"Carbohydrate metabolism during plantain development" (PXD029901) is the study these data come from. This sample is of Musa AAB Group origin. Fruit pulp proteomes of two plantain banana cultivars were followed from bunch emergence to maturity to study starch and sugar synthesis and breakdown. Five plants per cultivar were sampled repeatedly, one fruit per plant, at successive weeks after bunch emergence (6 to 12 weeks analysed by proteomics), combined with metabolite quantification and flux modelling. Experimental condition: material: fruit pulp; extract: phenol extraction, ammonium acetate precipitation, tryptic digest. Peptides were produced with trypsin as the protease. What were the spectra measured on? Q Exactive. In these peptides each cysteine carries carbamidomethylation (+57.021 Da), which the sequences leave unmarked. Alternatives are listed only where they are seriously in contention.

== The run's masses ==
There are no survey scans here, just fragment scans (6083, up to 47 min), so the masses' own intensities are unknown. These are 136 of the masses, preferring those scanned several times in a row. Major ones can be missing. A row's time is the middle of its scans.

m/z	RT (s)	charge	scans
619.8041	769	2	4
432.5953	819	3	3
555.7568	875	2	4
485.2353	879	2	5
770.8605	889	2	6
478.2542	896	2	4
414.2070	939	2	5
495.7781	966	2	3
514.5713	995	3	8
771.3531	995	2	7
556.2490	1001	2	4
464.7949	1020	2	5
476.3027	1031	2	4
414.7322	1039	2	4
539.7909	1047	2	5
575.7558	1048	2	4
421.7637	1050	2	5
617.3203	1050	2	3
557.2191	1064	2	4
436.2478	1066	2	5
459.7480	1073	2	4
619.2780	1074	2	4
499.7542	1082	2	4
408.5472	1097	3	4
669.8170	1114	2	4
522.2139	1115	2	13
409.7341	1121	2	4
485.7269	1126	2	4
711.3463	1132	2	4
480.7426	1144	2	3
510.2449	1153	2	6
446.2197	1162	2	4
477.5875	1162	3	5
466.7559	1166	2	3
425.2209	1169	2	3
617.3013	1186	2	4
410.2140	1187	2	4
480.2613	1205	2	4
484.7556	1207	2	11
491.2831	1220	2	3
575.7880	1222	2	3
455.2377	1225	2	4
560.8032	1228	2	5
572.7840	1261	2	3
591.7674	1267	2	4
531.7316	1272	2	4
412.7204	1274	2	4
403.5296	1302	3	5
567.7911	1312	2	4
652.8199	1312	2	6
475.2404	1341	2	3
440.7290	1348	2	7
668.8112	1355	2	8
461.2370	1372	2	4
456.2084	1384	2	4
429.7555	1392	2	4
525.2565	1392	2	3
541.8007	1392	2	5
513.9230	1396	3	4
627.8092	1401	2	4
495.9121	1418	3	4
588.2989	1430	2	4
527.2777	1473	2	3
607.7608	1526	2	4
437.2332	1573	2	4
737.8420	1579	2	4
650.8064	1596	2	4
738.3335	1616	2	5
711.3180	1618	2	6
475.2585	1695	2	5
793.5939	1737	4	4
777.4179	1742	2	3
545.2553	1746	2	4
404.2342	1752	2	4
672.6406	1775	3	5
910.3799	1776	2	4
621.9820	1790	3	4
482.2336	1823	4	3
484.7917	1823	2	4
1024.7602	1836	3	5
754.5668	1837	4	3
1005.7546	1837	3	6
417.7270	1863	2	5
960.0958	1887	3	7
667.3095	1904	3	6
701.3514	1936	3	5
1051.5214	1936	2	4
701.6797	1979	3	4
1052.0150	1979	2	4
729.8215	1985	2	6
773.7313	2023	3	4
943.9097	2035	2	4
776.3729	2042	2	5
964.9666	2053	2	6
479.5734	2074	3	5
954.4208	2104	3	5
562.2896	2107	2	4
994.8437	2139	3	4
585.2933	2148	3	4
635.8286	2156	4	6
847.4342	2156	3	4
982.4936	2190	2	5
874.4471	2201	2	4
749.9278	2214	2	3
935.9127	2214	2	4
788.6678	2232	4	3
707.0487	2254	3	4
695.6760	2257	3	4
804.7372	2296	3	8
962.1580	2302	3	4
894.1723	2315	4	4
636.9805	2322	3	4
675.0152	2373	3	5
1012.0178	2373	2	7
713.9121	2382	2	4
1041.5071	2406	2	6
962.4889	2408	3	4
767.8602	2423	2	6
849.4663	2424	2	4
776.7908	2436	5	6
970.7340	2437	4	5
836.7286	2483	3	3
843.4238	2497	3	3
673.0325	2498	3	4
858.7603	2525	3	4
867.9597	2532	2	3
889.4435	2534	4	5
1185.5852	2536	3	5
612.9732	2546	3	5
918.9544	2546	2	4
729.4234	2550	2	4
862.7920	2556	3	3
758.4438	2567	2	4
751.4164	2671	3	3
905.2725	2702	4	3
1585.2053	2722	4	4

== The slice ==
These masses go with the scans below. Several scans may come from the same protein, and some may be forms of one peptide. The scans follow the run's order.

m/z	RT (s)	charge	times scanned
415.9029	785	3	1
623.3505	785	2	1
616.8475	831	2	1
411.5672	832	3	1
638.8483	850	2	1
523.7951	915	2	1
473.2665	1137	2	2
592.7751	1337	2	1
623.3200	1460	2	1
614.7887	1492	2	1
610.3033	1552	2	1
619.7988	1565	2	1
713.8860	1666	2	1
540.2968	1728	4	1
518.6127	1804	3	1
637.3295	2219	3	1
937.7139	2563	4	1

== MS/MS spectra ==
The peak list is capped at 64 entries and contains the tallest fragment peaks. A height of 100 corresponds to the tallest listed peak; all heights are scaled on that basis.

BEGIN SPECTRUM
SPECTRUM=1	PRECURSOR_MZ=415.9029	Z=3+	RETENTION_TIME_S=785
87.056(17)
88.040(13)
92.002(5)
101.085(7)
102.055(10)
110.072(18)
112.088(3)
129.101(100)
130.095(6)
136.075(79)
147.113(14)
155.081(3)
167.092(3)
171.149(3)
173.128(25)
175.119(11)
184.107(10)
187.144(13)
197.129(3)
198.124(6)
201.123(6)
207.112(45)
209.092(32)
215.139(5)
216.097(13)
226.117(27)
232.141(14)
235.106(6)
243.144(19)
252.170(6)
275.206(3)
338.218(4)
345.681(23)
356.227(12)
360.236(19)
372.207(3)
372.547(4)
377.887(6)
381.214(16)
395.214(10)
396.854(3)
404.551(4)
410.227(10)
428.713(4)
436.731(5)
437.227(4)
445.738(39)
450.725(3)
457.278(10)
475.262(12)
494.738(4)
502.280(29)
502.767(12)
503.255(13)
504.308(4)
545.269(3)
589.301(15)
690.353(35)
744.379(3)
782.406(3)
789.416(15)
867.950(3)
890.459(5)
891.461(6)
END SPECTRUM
Match: NKITVTNDKGR
Confidence: high
Alternatives: nothing close
Ion assignments: 87.056: a1; 88.040: immonium D; 112.088: immonium R-17; 175.119: y1; 226.117: b2-17; 232.141: y2; 243.144: b2; 338.218: b3-18; 345.681: y6^2; 356.227: b3; 360.236: y3; 377.887: y10^3; 395.214: y7^2; 410.227: p-17^3; 436.731: y8-18^2; 437.227: y8-17^2; 445.738: y8^2; 457.278: b4; 475.262: y4; 502.280: y9^2; 589.301: y5; 690.353: y6; 789.416: y7; 890.459: y8

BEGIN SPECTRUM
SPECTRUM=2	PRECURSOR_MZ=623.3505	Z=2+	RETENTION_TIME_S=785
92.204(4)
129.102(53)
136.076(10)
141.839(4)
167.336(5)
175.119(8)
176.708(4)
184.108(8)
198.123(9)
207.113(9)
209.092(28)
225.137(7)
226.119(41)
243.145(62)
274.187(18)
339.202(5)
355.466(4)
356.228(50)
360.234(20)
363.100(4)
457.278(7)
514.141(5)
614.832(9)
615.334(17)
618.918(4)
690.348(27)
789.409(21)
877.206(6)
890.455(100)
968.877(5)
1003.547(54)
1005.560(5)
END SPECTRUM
Same neutral mass as scan 1, in a different charge state and at about the same time. The peaks in common include scan 1's b2, b3, b4, y1, y3, y6, y7 and y8.
Match: NKITVTNDKGR
Confidence: high
Alternatives: nothing close
Ion assignments: 175.119: y1; 225.137: b2-18; 226.119: b2-17; 243.145: b2; 339.202: b3-17; 356.228: b3; 360.234: y3; 457.278: b4; 614.832: p-17^2; 690.348: y6; 789.409: y7; 890.455: y8; 1003.547: y9

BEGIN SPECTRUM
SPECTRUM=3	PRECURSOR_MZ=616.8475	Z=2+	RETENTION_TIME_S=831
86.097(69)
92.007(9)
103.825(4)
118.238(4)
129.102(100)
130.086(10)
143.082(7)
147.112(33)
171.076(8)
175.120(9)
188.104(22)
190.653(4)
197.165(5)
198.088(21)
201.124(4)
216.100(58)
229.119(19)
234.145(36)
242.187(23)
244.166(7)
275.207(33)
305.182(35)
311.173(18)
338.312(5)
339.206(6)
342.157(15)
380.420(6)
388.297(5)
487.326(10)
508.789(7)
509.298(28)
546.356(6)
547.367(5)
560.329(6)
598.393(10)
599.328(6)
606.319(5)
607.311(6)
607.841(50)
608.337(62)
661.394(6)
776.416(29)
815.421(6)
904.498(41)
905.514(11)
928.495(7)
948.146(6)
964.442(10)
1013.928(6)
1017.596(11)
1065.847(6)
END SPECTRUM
Match: NTIKDDKIASK
Confidence: high
Alternatives: nothing close
Ion assignments: 86.097: immonium L/I; 129.102: y1-18; 130.086: y1-17; 147.112: y1; 188.104: a2; 198.088: b2-18; 216.100: b2; 234.145: y2; 242.187: int IK; 305.182: y3; 311.173: b3-18; 509.298: y9^2; 546.356: y5; 607.841: p-18^2; 608.337: p-17^2; 661.394: y6; 776.416: y7; 815.421: b7; 904.498: y8; 928.495: b8; 1017.596: y9

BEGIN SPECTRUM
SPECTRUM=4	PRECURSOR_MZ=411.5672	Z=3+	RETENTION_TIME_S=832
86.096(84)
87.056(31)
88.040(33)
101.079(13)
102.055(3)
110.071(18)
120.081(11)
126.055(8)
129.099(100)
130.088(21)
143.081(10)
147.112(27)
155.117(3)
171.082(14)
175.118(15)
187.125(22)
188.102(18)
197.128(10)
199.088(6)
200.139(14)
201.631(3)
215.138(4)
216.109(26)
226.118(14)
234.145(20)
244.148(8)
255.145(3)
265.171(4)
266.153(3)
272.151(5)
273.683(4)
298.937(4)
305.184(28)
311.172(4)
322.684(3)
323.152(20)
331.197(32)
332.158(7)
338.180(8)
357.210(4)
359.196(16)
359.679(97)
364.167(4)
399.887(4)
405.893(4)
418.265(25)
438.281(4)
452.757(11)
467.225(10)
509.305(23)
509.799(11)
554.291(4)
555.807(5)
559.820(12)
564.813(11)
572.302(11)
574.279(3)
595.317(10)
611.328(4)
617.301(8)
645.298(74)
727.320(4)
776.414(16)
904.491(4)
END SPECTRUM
Same neutral mass as scan 3, in a different charge state and at about the same time. Recurring here: scan 3's y1, y2, y3, y7 and y9^2.
Match: NTIKDDKIASK
Confidence: high
Alternatives: nothing close
Ion assignments: 86.096: immonium L/I; 87.056: a1; 88.040: immonium D; 130.088: y1-17; 147.112: y1; 188.102: a2; 234.145: y2; 265.171: y5-17^2; 273.683: y5^2; 305.184: y3; 311.172: b3-18; 322.684: y6-17^2; 331.197: y6^2; 357.210: int IKD; 405.893: p-17^3; 418.265: y4; 452.757: y8^2; 509.305: y9^2; 554.291: b5-18; 559.820: y10^2; 572.302: b5; 776.414: y7

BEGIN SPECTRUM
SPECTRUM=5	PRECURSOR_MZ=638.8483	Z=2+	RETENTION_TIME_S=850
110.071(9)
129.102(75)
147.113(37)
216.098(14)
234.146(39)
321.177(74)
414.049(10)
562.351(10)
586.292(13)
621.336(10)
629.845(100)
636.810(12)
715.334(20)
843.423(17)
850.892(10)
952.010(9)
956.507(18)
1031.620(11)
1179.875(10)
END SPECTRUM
Match: NTIRDDKISSK
Confidence: high
Alternatives: nothing close
Ion assignments: 129.102: y1-18; 147.113: y1; 216.098: b2; 234.146: y2; 321.177: y3; 562.351: y5; 629.845: p-18^2; 715.334: b6; 843.423: b7; 956.507: b8

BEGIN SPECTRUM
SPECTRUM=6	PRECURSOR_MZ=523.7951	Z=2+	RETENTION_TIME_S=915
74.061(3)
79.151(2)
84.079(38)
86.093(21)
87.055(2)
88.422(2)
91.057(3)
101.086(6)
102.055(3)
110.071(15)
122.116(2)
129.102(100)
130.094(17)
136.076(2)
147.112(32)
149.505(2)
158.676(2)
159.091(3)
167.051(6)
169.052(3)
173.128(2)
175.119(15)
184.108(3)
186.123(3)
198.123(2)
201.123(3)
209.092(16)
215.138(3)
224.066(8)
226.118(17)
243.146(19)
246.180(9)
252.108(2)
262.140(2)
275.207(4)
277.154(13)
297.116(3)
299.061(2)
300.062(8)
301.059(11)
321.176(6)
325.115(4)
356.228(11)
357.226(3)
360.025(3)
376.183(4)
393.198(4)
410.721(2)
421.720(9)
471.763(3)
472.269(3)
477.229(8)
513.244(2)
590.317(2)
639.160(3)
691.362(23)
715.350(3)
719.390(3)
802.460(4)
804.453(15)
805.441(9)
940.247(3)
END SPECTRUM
Match: NKITITNDK
Confidence: high
Alternatives: nothing close
Ion assignments: 74.061: immonium T; 87.055: a1; 129.102: y1-18; 147.112: y1; 226.118: b2-17; 243.146: b2; 262.140: y2; 356.228: b3; 376.183: y3; 477.229: y4; 590.317: y5; 691.362: y6; 804.453: y7

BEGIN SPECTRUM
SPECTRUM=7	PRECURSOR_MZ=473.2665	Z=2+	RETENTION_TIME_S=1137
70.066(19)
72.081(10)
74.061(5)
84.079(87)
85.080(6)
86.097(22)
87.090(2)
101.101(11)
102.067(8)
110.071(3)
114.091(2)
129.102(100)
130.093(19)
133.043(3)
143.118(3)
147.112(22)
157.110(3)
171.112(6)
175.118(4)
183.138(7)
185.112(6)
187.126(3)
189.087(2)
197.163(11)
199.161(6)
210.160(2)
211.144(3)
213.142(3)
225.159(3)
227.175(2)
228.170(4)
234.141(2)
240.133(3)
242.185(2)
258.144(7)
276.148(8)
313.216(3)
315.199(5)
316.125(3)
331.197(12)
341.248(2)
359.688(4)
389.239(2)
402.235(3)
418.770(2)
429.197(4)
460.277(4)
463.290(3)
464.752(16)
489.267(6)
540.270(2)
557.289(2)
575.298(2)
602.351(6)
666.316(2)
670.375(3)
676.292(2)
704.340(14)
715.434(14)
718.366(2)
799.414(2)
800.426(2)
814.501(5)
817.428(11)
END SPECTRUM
Match: KIEDAIEK
Confidence: high
Alternatives: nothing close
Ion assignments: 84.079: immonium K-17; 86.097: immonium L/I; 129.102: y1-18; 147.112: y1; 225.159: b2-17; 242.185: b2; 258.144: y2-18; 389.239: y3; 429.197: int IEDA; 460.277: y4; 464.752: p-17^2; 540.270: b5-17; 557.289: b5; 575.298: y5; 670.375: b6; 704.340: y6; 799.414: b7; 817.428: y7
Probably mixed in: KVIISAPSK, 2+, precursor 471.80. Ions: 228.170: b2; 331.197: y3; 402.235: y4; 489.267: y5; 602.351: y6; 715.434: y7; 814.501: y8

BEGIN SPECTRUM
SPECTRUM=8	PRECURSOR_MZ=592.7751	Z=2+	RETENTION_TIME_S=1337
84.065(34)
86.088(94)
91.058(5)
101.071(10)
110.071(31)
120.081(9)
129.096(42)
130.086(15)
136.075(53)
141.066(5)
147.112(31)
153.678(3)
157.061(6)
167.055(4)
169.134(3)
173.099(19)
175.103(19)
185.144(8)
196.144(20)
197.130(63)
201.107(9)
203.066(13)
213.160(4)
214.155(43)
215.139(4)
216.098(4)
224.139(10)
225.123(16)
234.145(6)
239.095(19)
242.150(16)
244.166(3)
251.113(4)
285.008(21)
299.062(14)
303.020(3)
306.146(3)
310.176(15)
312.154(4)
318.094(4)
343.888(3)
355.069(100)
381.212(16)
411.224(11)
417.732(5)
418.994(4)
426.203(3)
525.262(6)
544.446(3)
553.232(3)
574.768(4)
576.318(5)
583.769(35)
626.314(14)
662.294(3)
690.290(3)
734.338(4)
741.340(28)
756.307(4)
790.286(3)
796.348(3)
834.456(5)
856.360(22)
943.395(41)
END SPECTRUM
Match: QLSDDTNTYK
Confidence: high
Alternatives: nothing close
Ion assignments: 101.071: a1; 130.086: y1-17; 136.075: immonium Y; 147.112: y1; 214.155: a2; 224.139: b2-18; 225.123: b2-17; 242.150: b2; 310.176: y2; 312.154: b3-17; 318.094: int SDD; 411.224: y3; 426.203: b4-18; 525.262: y4; 583.769: p-18^2; 626.314: y5; 741.340: y6; 756.307: b7-18; 856.360: y7; 943.395: y8

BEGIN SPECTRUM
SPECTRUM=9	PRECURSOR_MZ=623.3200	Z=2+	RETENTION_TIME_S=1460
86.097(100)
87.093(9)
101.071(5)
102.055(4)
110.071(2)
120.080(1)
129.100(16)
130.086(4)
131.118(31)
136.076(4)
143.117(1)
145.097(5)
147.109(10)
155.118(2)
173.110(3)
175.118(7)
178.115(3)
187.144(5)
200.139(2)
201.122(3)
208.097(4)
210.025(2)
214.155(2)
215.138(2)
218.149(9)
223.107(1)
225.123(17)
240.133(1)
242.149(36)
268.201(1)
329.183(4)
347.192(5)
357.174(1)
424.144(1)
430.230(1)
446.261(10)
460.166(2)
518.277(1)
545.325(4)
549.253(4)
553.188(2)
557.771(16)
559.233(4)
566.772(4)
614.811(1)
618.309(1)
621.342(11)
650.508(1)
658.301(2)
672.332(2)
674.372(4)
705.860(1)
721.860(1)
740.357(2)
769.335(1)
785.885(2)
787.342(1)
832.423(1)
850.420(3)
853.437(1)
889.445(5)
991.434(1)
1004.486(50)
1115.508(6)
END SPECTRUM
Match: no peptide assigned

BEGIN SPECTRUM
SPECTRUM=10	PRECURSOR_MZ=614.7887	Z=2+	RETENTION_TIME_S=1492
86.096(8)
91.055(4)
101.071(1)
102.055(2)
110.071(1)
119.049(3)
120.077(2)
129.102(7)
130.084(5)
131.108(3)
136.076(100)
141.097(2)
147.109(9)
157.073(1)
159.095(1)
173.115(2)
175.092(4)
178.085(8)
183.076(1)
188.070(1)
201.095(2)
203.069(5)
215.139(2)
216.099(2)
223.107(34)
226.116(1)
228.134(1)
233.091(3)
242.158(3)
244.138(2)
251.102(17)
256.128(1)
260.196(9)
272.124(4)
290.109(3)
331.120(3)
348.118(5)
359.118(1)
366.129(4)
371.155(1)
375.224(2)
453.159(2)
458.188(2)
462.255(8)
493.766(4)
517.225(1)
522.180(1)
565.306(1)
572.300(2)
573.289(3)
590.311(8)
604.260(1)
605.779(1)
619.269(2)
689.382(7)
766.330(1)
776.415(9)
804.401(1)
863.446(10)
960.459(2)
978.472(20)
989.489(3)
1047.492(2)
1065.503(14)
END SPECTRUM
Match: YSDSSVQSDIK
Confidence: high
Alternatives: nothing close
Ion assignments: 86.096: immonium L/I; 101.071: immonium Q; 129.102: y1-18; 130.084: y1-17; 136.076: immonium Y; 216.099: int QS; 223.107: a2; 228.134: int VQ; 233.091: b2-18; 251.102: b2; 260.196: y2; 348.118: b3-18; 366.129: b3; 375.224: y3; 453.159: b4; 462.255: y4; 522.180: b5-18; 572.300: y5-18; 573.289: y5-17; 590.311: y5; 605.779: p-18^2; 689.382: y6; 776.415: y7; 863.446: y8; 960.459: y9-18; 978.472: y9; 1047.492: y10-18; 1065.503: y10

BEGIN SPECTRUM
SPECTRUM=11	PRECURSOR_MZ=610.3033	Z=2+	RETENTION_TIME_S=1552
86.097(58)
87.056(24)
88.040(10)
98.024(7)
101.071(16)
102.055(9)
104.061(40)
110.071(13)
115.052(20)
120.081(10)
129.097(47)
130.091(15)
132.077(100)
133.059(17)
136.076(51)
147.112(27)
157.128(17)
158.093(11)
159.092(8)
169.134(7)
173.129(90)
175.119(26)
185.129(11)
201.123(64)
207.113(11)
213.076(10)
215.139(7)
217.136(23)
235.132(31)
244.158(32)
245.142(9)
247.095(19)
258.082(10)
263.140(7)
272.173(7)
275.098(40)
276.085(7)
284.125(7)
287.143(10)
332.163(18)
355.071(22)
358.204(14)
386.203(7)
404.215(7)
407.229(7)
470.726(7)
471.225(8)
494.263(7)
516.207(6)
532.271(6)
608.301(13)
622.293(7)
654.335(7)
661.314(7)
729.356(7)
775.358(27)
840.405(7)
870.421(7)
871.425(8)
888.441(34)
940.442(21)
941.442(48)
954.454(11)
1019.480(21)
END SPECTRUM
Match: SLMLNEQEQK
Confidence: high
Alternatives: nothing close
Ion assignments: 86.097: immonium L/I; 87.056: immonium N; 101.071: immonium Q; 102.055: immonium E; 147.112: y1; 173.129: a2; 201.123: b2; 332.163: b3; 386.203: y3-18; 404.215: y3; 532.271: y4; 661.314: y5; 775.358: y6; 888.441: y7; 1019.480: y8

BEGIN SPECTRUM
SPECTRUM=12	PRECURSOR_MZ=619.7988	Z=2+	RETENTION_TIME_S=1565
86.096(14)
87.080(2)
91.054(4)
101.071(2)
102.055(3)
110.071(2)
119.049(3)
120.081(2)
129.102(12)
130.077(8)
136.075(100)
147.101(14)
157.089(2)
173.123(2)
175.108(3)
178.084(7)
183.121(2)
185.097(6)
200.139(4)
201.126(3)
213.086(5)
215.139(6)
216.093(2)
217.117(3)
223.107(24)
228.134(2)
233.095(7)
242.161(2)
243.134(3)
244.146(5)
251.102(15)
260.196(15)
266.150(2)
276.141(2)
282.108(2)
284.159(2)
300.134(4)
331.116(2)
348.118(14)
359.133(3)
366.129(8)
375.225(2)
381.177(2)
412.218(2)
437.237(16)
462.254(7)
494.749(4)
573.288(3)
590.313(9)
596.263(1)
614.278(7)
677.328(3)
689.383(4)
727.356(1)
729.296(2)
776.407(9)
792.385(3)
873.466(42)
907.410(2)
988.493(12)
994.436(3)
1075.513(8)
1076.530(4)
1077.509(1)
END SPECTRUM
Match: YSDPSVQSDIK
Confidence: high
Alternatives: nothing close
Ion assignments: 86.096: immonium L/I; 101.071: immonium Q; 129.102: y1-18; 136.075: immonium Y; 200.139: int VQ-28; 213.086: int DP; 223.107: a2; 228.134: int VQ; 251.102: b2; 260.196: y2; 266.150: int PSV-18; 284.159: int PSV; 348.118: b3-18; 366.129: b3; 375.225: y3; 412.218: int PSVQ; 437.237: y8^2; 462.254: y4; 494.749: y9^2; 573.288: y5-17; 590.313: y5; 614.278: int PSVQSD; 689.383: y6; 776.407: y7; 873.466: y8; 988.493: y9

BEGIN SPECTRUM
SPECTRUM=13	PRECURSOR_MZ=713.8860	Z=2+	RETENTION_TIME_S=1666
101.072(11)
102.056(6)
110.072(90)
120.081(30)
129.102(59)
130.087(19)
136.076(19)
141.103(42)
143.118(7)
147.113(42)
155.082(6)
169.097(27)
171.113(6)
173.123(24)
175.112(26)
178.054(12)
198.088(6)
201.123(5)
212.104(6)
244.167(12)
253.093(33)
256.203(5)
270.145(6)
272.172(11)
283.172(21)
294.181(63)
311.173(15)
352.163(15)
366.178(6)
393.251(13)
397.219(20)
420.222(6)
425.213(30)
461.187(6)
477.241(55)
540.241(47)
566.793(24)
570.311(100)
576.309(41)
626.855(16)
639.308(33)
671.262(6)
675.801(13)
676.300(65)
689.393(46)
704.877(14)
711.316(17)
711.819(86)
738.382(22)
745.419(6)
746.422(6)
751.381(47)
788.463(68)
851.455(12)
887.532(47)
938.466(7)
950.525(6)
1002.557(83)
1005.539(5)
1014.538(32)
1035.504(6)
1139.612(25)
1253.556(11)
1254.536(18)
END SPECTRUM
Match: SSIHDVVLVGGSTR
Confidence: fairly high
Alternatives: nothing close
Ion assignments: 110.072: immonium H; 201.123: int SI; 253.093: int HD; 270.145: b3-18; 352.163: int HDV; 366.178: int IHD; 397.219: a4; 420.222: y4; 425.213: b4; 477.241: y5; 540.241: b5; 570.311: y11^2; 576.309: y6; 626.855: y12^2; 639.308: b6; 689.393: y7; 704.877: p-18^2; 738.382: b7; 788.463: y8; 851.455: b8; 887.532: y9; 950.525: b9; 1002.557: y10; 1139.612: y11

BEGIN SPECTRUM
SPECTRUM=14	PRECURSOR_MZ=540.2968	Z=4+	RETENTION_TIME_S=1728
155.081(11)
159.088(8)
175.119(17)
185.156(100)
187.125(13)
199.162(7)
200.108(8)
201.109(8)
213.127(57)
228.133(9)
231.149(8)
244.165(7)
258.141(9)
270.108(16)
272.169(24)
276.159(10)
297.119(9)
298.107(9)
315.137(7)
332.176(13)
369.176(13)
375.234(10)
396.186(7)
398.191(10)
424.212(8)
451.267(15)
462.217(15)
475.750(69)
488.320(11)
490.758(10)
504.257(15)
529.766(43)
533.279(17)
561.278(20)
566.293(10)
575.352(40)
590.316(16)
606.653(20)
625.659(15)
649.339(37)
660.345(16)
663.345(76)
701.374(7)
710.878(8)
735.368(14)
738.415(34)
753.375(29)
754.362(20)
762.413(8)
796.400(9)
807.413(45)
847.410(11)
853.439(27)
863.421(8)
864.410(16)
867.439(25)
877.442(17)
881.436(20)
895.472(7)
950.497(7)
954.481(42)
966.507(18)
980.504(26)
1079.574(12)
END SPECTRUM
Match: VIAGPGDKPMIVVQYKGEEK
Confidence: high
Alternatives: nothing close
Ion assignments: 258.141: y2-18; 270.108: int PGD; 276.159: y2; 462.217: y4; 490.758: y8^2; 590.316: y5; 606.653: y16^3; 625.659: y17^3; 649.339: y18^3; 710.878: y12^2; 735.368: y6-18; 738.415: b8; 753.375: y6; 863.421: y7-18; 864.410: y7-17; 881.436: y7; 966.507: b10; 980.504: y8
Probably mixed in: AGPDYSLTVR, 2+, precursor 539.78. Ions: 175.119: y1; 375.234: y3; 488.320: y4; 575.352: y5; 853.439: y7; 950.497: y8

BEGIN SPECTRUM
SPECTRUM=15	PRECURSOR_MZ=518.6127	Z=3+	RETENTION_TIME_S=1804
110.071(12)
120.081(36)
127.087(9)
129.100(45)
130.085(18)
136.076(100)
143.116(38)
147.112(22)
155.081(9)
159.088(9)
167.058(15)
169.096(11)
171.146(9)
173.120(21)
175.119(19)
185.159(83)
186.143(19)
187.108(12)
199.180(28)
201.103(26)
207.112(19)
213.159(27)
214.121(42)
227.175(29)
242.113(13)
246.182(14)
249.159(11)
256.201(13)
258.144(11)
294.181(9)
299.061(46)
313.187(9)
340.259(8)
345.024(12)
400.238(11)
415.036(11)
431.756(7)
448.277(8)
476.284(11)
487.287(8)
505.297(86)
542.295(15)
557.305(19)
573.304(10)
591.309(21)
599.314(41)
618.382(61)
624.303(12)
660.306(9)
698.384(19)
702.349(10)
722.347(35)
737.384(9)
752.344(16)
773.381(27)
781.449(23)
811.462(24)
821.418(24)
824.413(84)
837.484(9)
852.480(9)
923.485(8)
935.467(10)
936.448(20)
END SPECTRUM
Match: MKEIAEAYLGTTVK
Confidence: fairly high
Alternatives: MKEIAEAYLGSTIK, very low
The fragments do not clearly separate these candidates.
Ion assignments for the first candidate: 130.085: y1-17; 136.076: immonium Y; 147.112: y1; 246.182: y2; 448.277: y4; 487.287: y5-18; 505.297: y5; 573.304: b5; 618.382: y6; 702.349: b6; 773.381: b7; 781.449: y7; 852.480: y8; 936.448: b8

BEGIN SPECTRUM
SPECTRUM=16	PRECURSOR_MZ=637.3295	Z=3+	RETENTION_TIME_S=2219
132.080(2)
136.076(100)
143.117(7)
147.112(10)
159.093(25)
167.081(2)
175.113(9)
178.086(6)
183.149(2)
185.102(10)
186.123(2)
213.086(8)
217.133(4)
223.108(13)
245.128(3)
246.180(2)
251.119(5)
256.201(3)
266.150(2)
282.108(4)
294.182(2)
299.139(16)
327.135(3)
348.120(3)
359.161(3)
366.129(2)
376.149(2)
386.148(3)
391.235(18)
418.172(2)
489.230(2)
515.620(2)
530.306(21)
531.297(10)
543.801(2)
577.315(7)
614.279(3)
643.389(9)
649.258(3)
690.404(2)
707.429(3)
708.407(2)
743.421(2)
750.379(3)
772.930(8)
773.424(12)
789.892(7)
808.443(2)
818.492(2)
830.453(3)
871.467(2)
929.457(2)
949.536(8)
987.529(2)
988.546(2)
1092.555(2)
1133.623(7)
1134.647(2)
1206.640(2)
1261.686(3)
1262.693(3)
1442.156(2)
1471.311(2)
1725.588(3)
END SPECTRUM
Compared with scan 12, the neutral mass is about 671.38 Da heavier. Recurring here: that scan's b3. Moved by the same mass, divided by the ion's charge: scan 12's y4 to 1133.623 (y9 here), y5 to 1261.686 (y10 here), y8^2 to 772.930 (y13^2 here), y9^2 to 830.453 (y14^2 here).
Match: YSDPSVQSDIKLWPFK
Confidence: high
Alternatives: nothing close
Ion assignments: 136.076: immonium Y; 147.112: y1; 159.093: immonium W; 213.086: int DP; 217.133: int PF-28; 223.108: a2; 245.128: int PF; 294.182: y2; 348.120: b3-18; 366.129: b3; 391.235: y3; 515.620: y13^3; 577.315: y4; 614.279: int PSVQSD; 690.404: y5; 772.930: y13^2; 818.492: y6; 830.453: y14^2; 1133.623: y9; 1261.686: y10; 1262.693: y10 13C

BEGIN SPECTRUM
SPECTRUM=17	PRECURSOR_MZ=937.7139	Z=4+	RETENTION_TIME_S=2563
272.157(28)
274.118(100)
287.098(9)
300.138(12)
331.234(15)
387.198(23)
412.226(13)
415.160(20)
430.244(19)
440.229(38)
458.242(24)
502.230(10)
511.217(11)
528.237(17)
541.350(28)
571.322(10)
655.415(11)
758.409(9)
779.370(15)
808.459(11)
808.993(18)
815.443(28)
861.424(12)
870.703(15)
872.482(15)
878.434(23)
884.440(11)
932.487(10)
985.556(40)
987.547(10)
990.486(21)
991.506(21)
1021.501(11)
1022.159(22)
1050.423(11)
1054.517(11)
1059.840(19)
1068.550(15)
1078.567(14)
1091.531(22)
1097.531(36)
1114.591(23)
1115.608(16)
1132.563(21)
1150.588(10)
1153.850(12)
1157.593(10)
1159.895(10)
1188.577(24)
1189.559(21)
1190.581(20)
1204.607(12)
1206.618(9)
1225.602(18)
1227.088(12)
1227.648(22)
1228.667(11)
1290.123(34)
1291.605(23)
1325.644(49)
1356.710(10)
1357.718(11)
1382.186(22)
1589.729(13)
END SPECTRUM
Match: AISWLDGNQLAEADEFEDKMKELEGICNPIIAK
Confidence: high
Alternatives: nothing close
Ion assignments: 272.157: b3; 287.098: int DGN; 331.234: y3; 415.160: int DGNQ; 430.244: a4; 440.229: b4-18; 458.242: b4; 502.230: int SWLD; 571.322: b5; 655.415: y6; 815.443: y7; 872.482: y15^2; 985.556: y9; 1021.501: y27^3; 1059.840: y28^3; 1097.531: y29^3; 1114.591: y10; 1132.563: y19^2; 1188.577: y31^3; 1225.602: y21^2; 1290.123: y22^2; 1325.644: y23^2; 1356.710: y12; 1357.718: y12 13C; 1382.186: y24^2

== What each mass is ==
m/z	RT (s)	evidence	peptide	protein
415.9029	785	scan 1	NKITVTNDKGR	a variant or close relative of (wild Malaysian banana) hypothetical protein (A0A804JPB0)
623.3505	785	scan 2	NKITVTNDKGR	a variant or close relative of (wild Malaysian banana) hypothetical protein (A0A804JPB0)
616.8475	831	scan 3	NTIKDDKIASK	a variant or close relative of (wild Malaysian banana) hypothetical protein (A0A804JPB0)
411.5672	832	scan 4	NTIKDDKIASK	a variant or close relative of (wild Malaysian banana) hypothetical protein (A0A804JPB0)
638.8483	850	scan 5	NTIRDDKISSK	a variant or close relative of (wild Malaysian banana) hypothetical protein (A0A804JPB0)
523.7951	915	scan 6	NKITITNDK	(wild Malaysian banana) hypothetical protein (A0A804JPB0)
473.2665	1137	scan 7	KIEDAIEK	(wild Malaysian banana) hypothetical protein (A0A804JPB0)
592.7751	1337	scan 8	QLSDDTNTYK	Prefoldin subunit 1 (A0A804IK74)
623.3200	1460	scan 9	unassigned	-
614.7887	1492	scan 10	YSDSSVQSDIK	a variant or close relative of (wild Malaysian banana) hypothetical protein (A0A804JPB0)
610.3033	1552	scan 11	SLMLNEQEQK	Prefoldin subunit 1 (A0A804IK74)
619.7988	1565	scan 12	YSDPSVQSDIK	(wild Malaysian banana) hypothetical protein (A0A804JPB0)
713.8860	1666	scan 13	SSIHDVVLVGGSTR	-
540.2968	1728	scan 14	VIAGPGDKPMIVVQYKGEEK	(wild Malaysian banana) hypothetical protein (A0A804JPB0)
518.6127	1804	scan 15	MKEIAEAYLGTTVK	(wild Malaysian banana) hypothetical protein (A0A804JPB0)
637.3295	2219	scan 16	YSDPSVQSDIKLWPFK	(wild Malaysian banana) hypothetical protein (A0A804JPB0)
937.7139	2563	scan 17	AISWLDGNQLAEADEFEDKMKELEGICNPIIAK	(wild Malaysian banana) hypothetical protein (A0A804JPB0)

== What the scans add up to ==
- Scans 1, 2, 3, 4, 5, 6, 7, 10, 12, 14, 15, 16 and 17: 11 peptides of (wild Malaysian banana) hypothetical protein (GSMUA_182320.1, A0A804JPB0, Musa acuminata) or of its close relatives.
- Scans 8 and 11: 2 peptides of Prefoldin subunit 1 (A0A804IK74, Musa acuminata). These scans cover residues 50-59 and 71-80 of its 129 residues.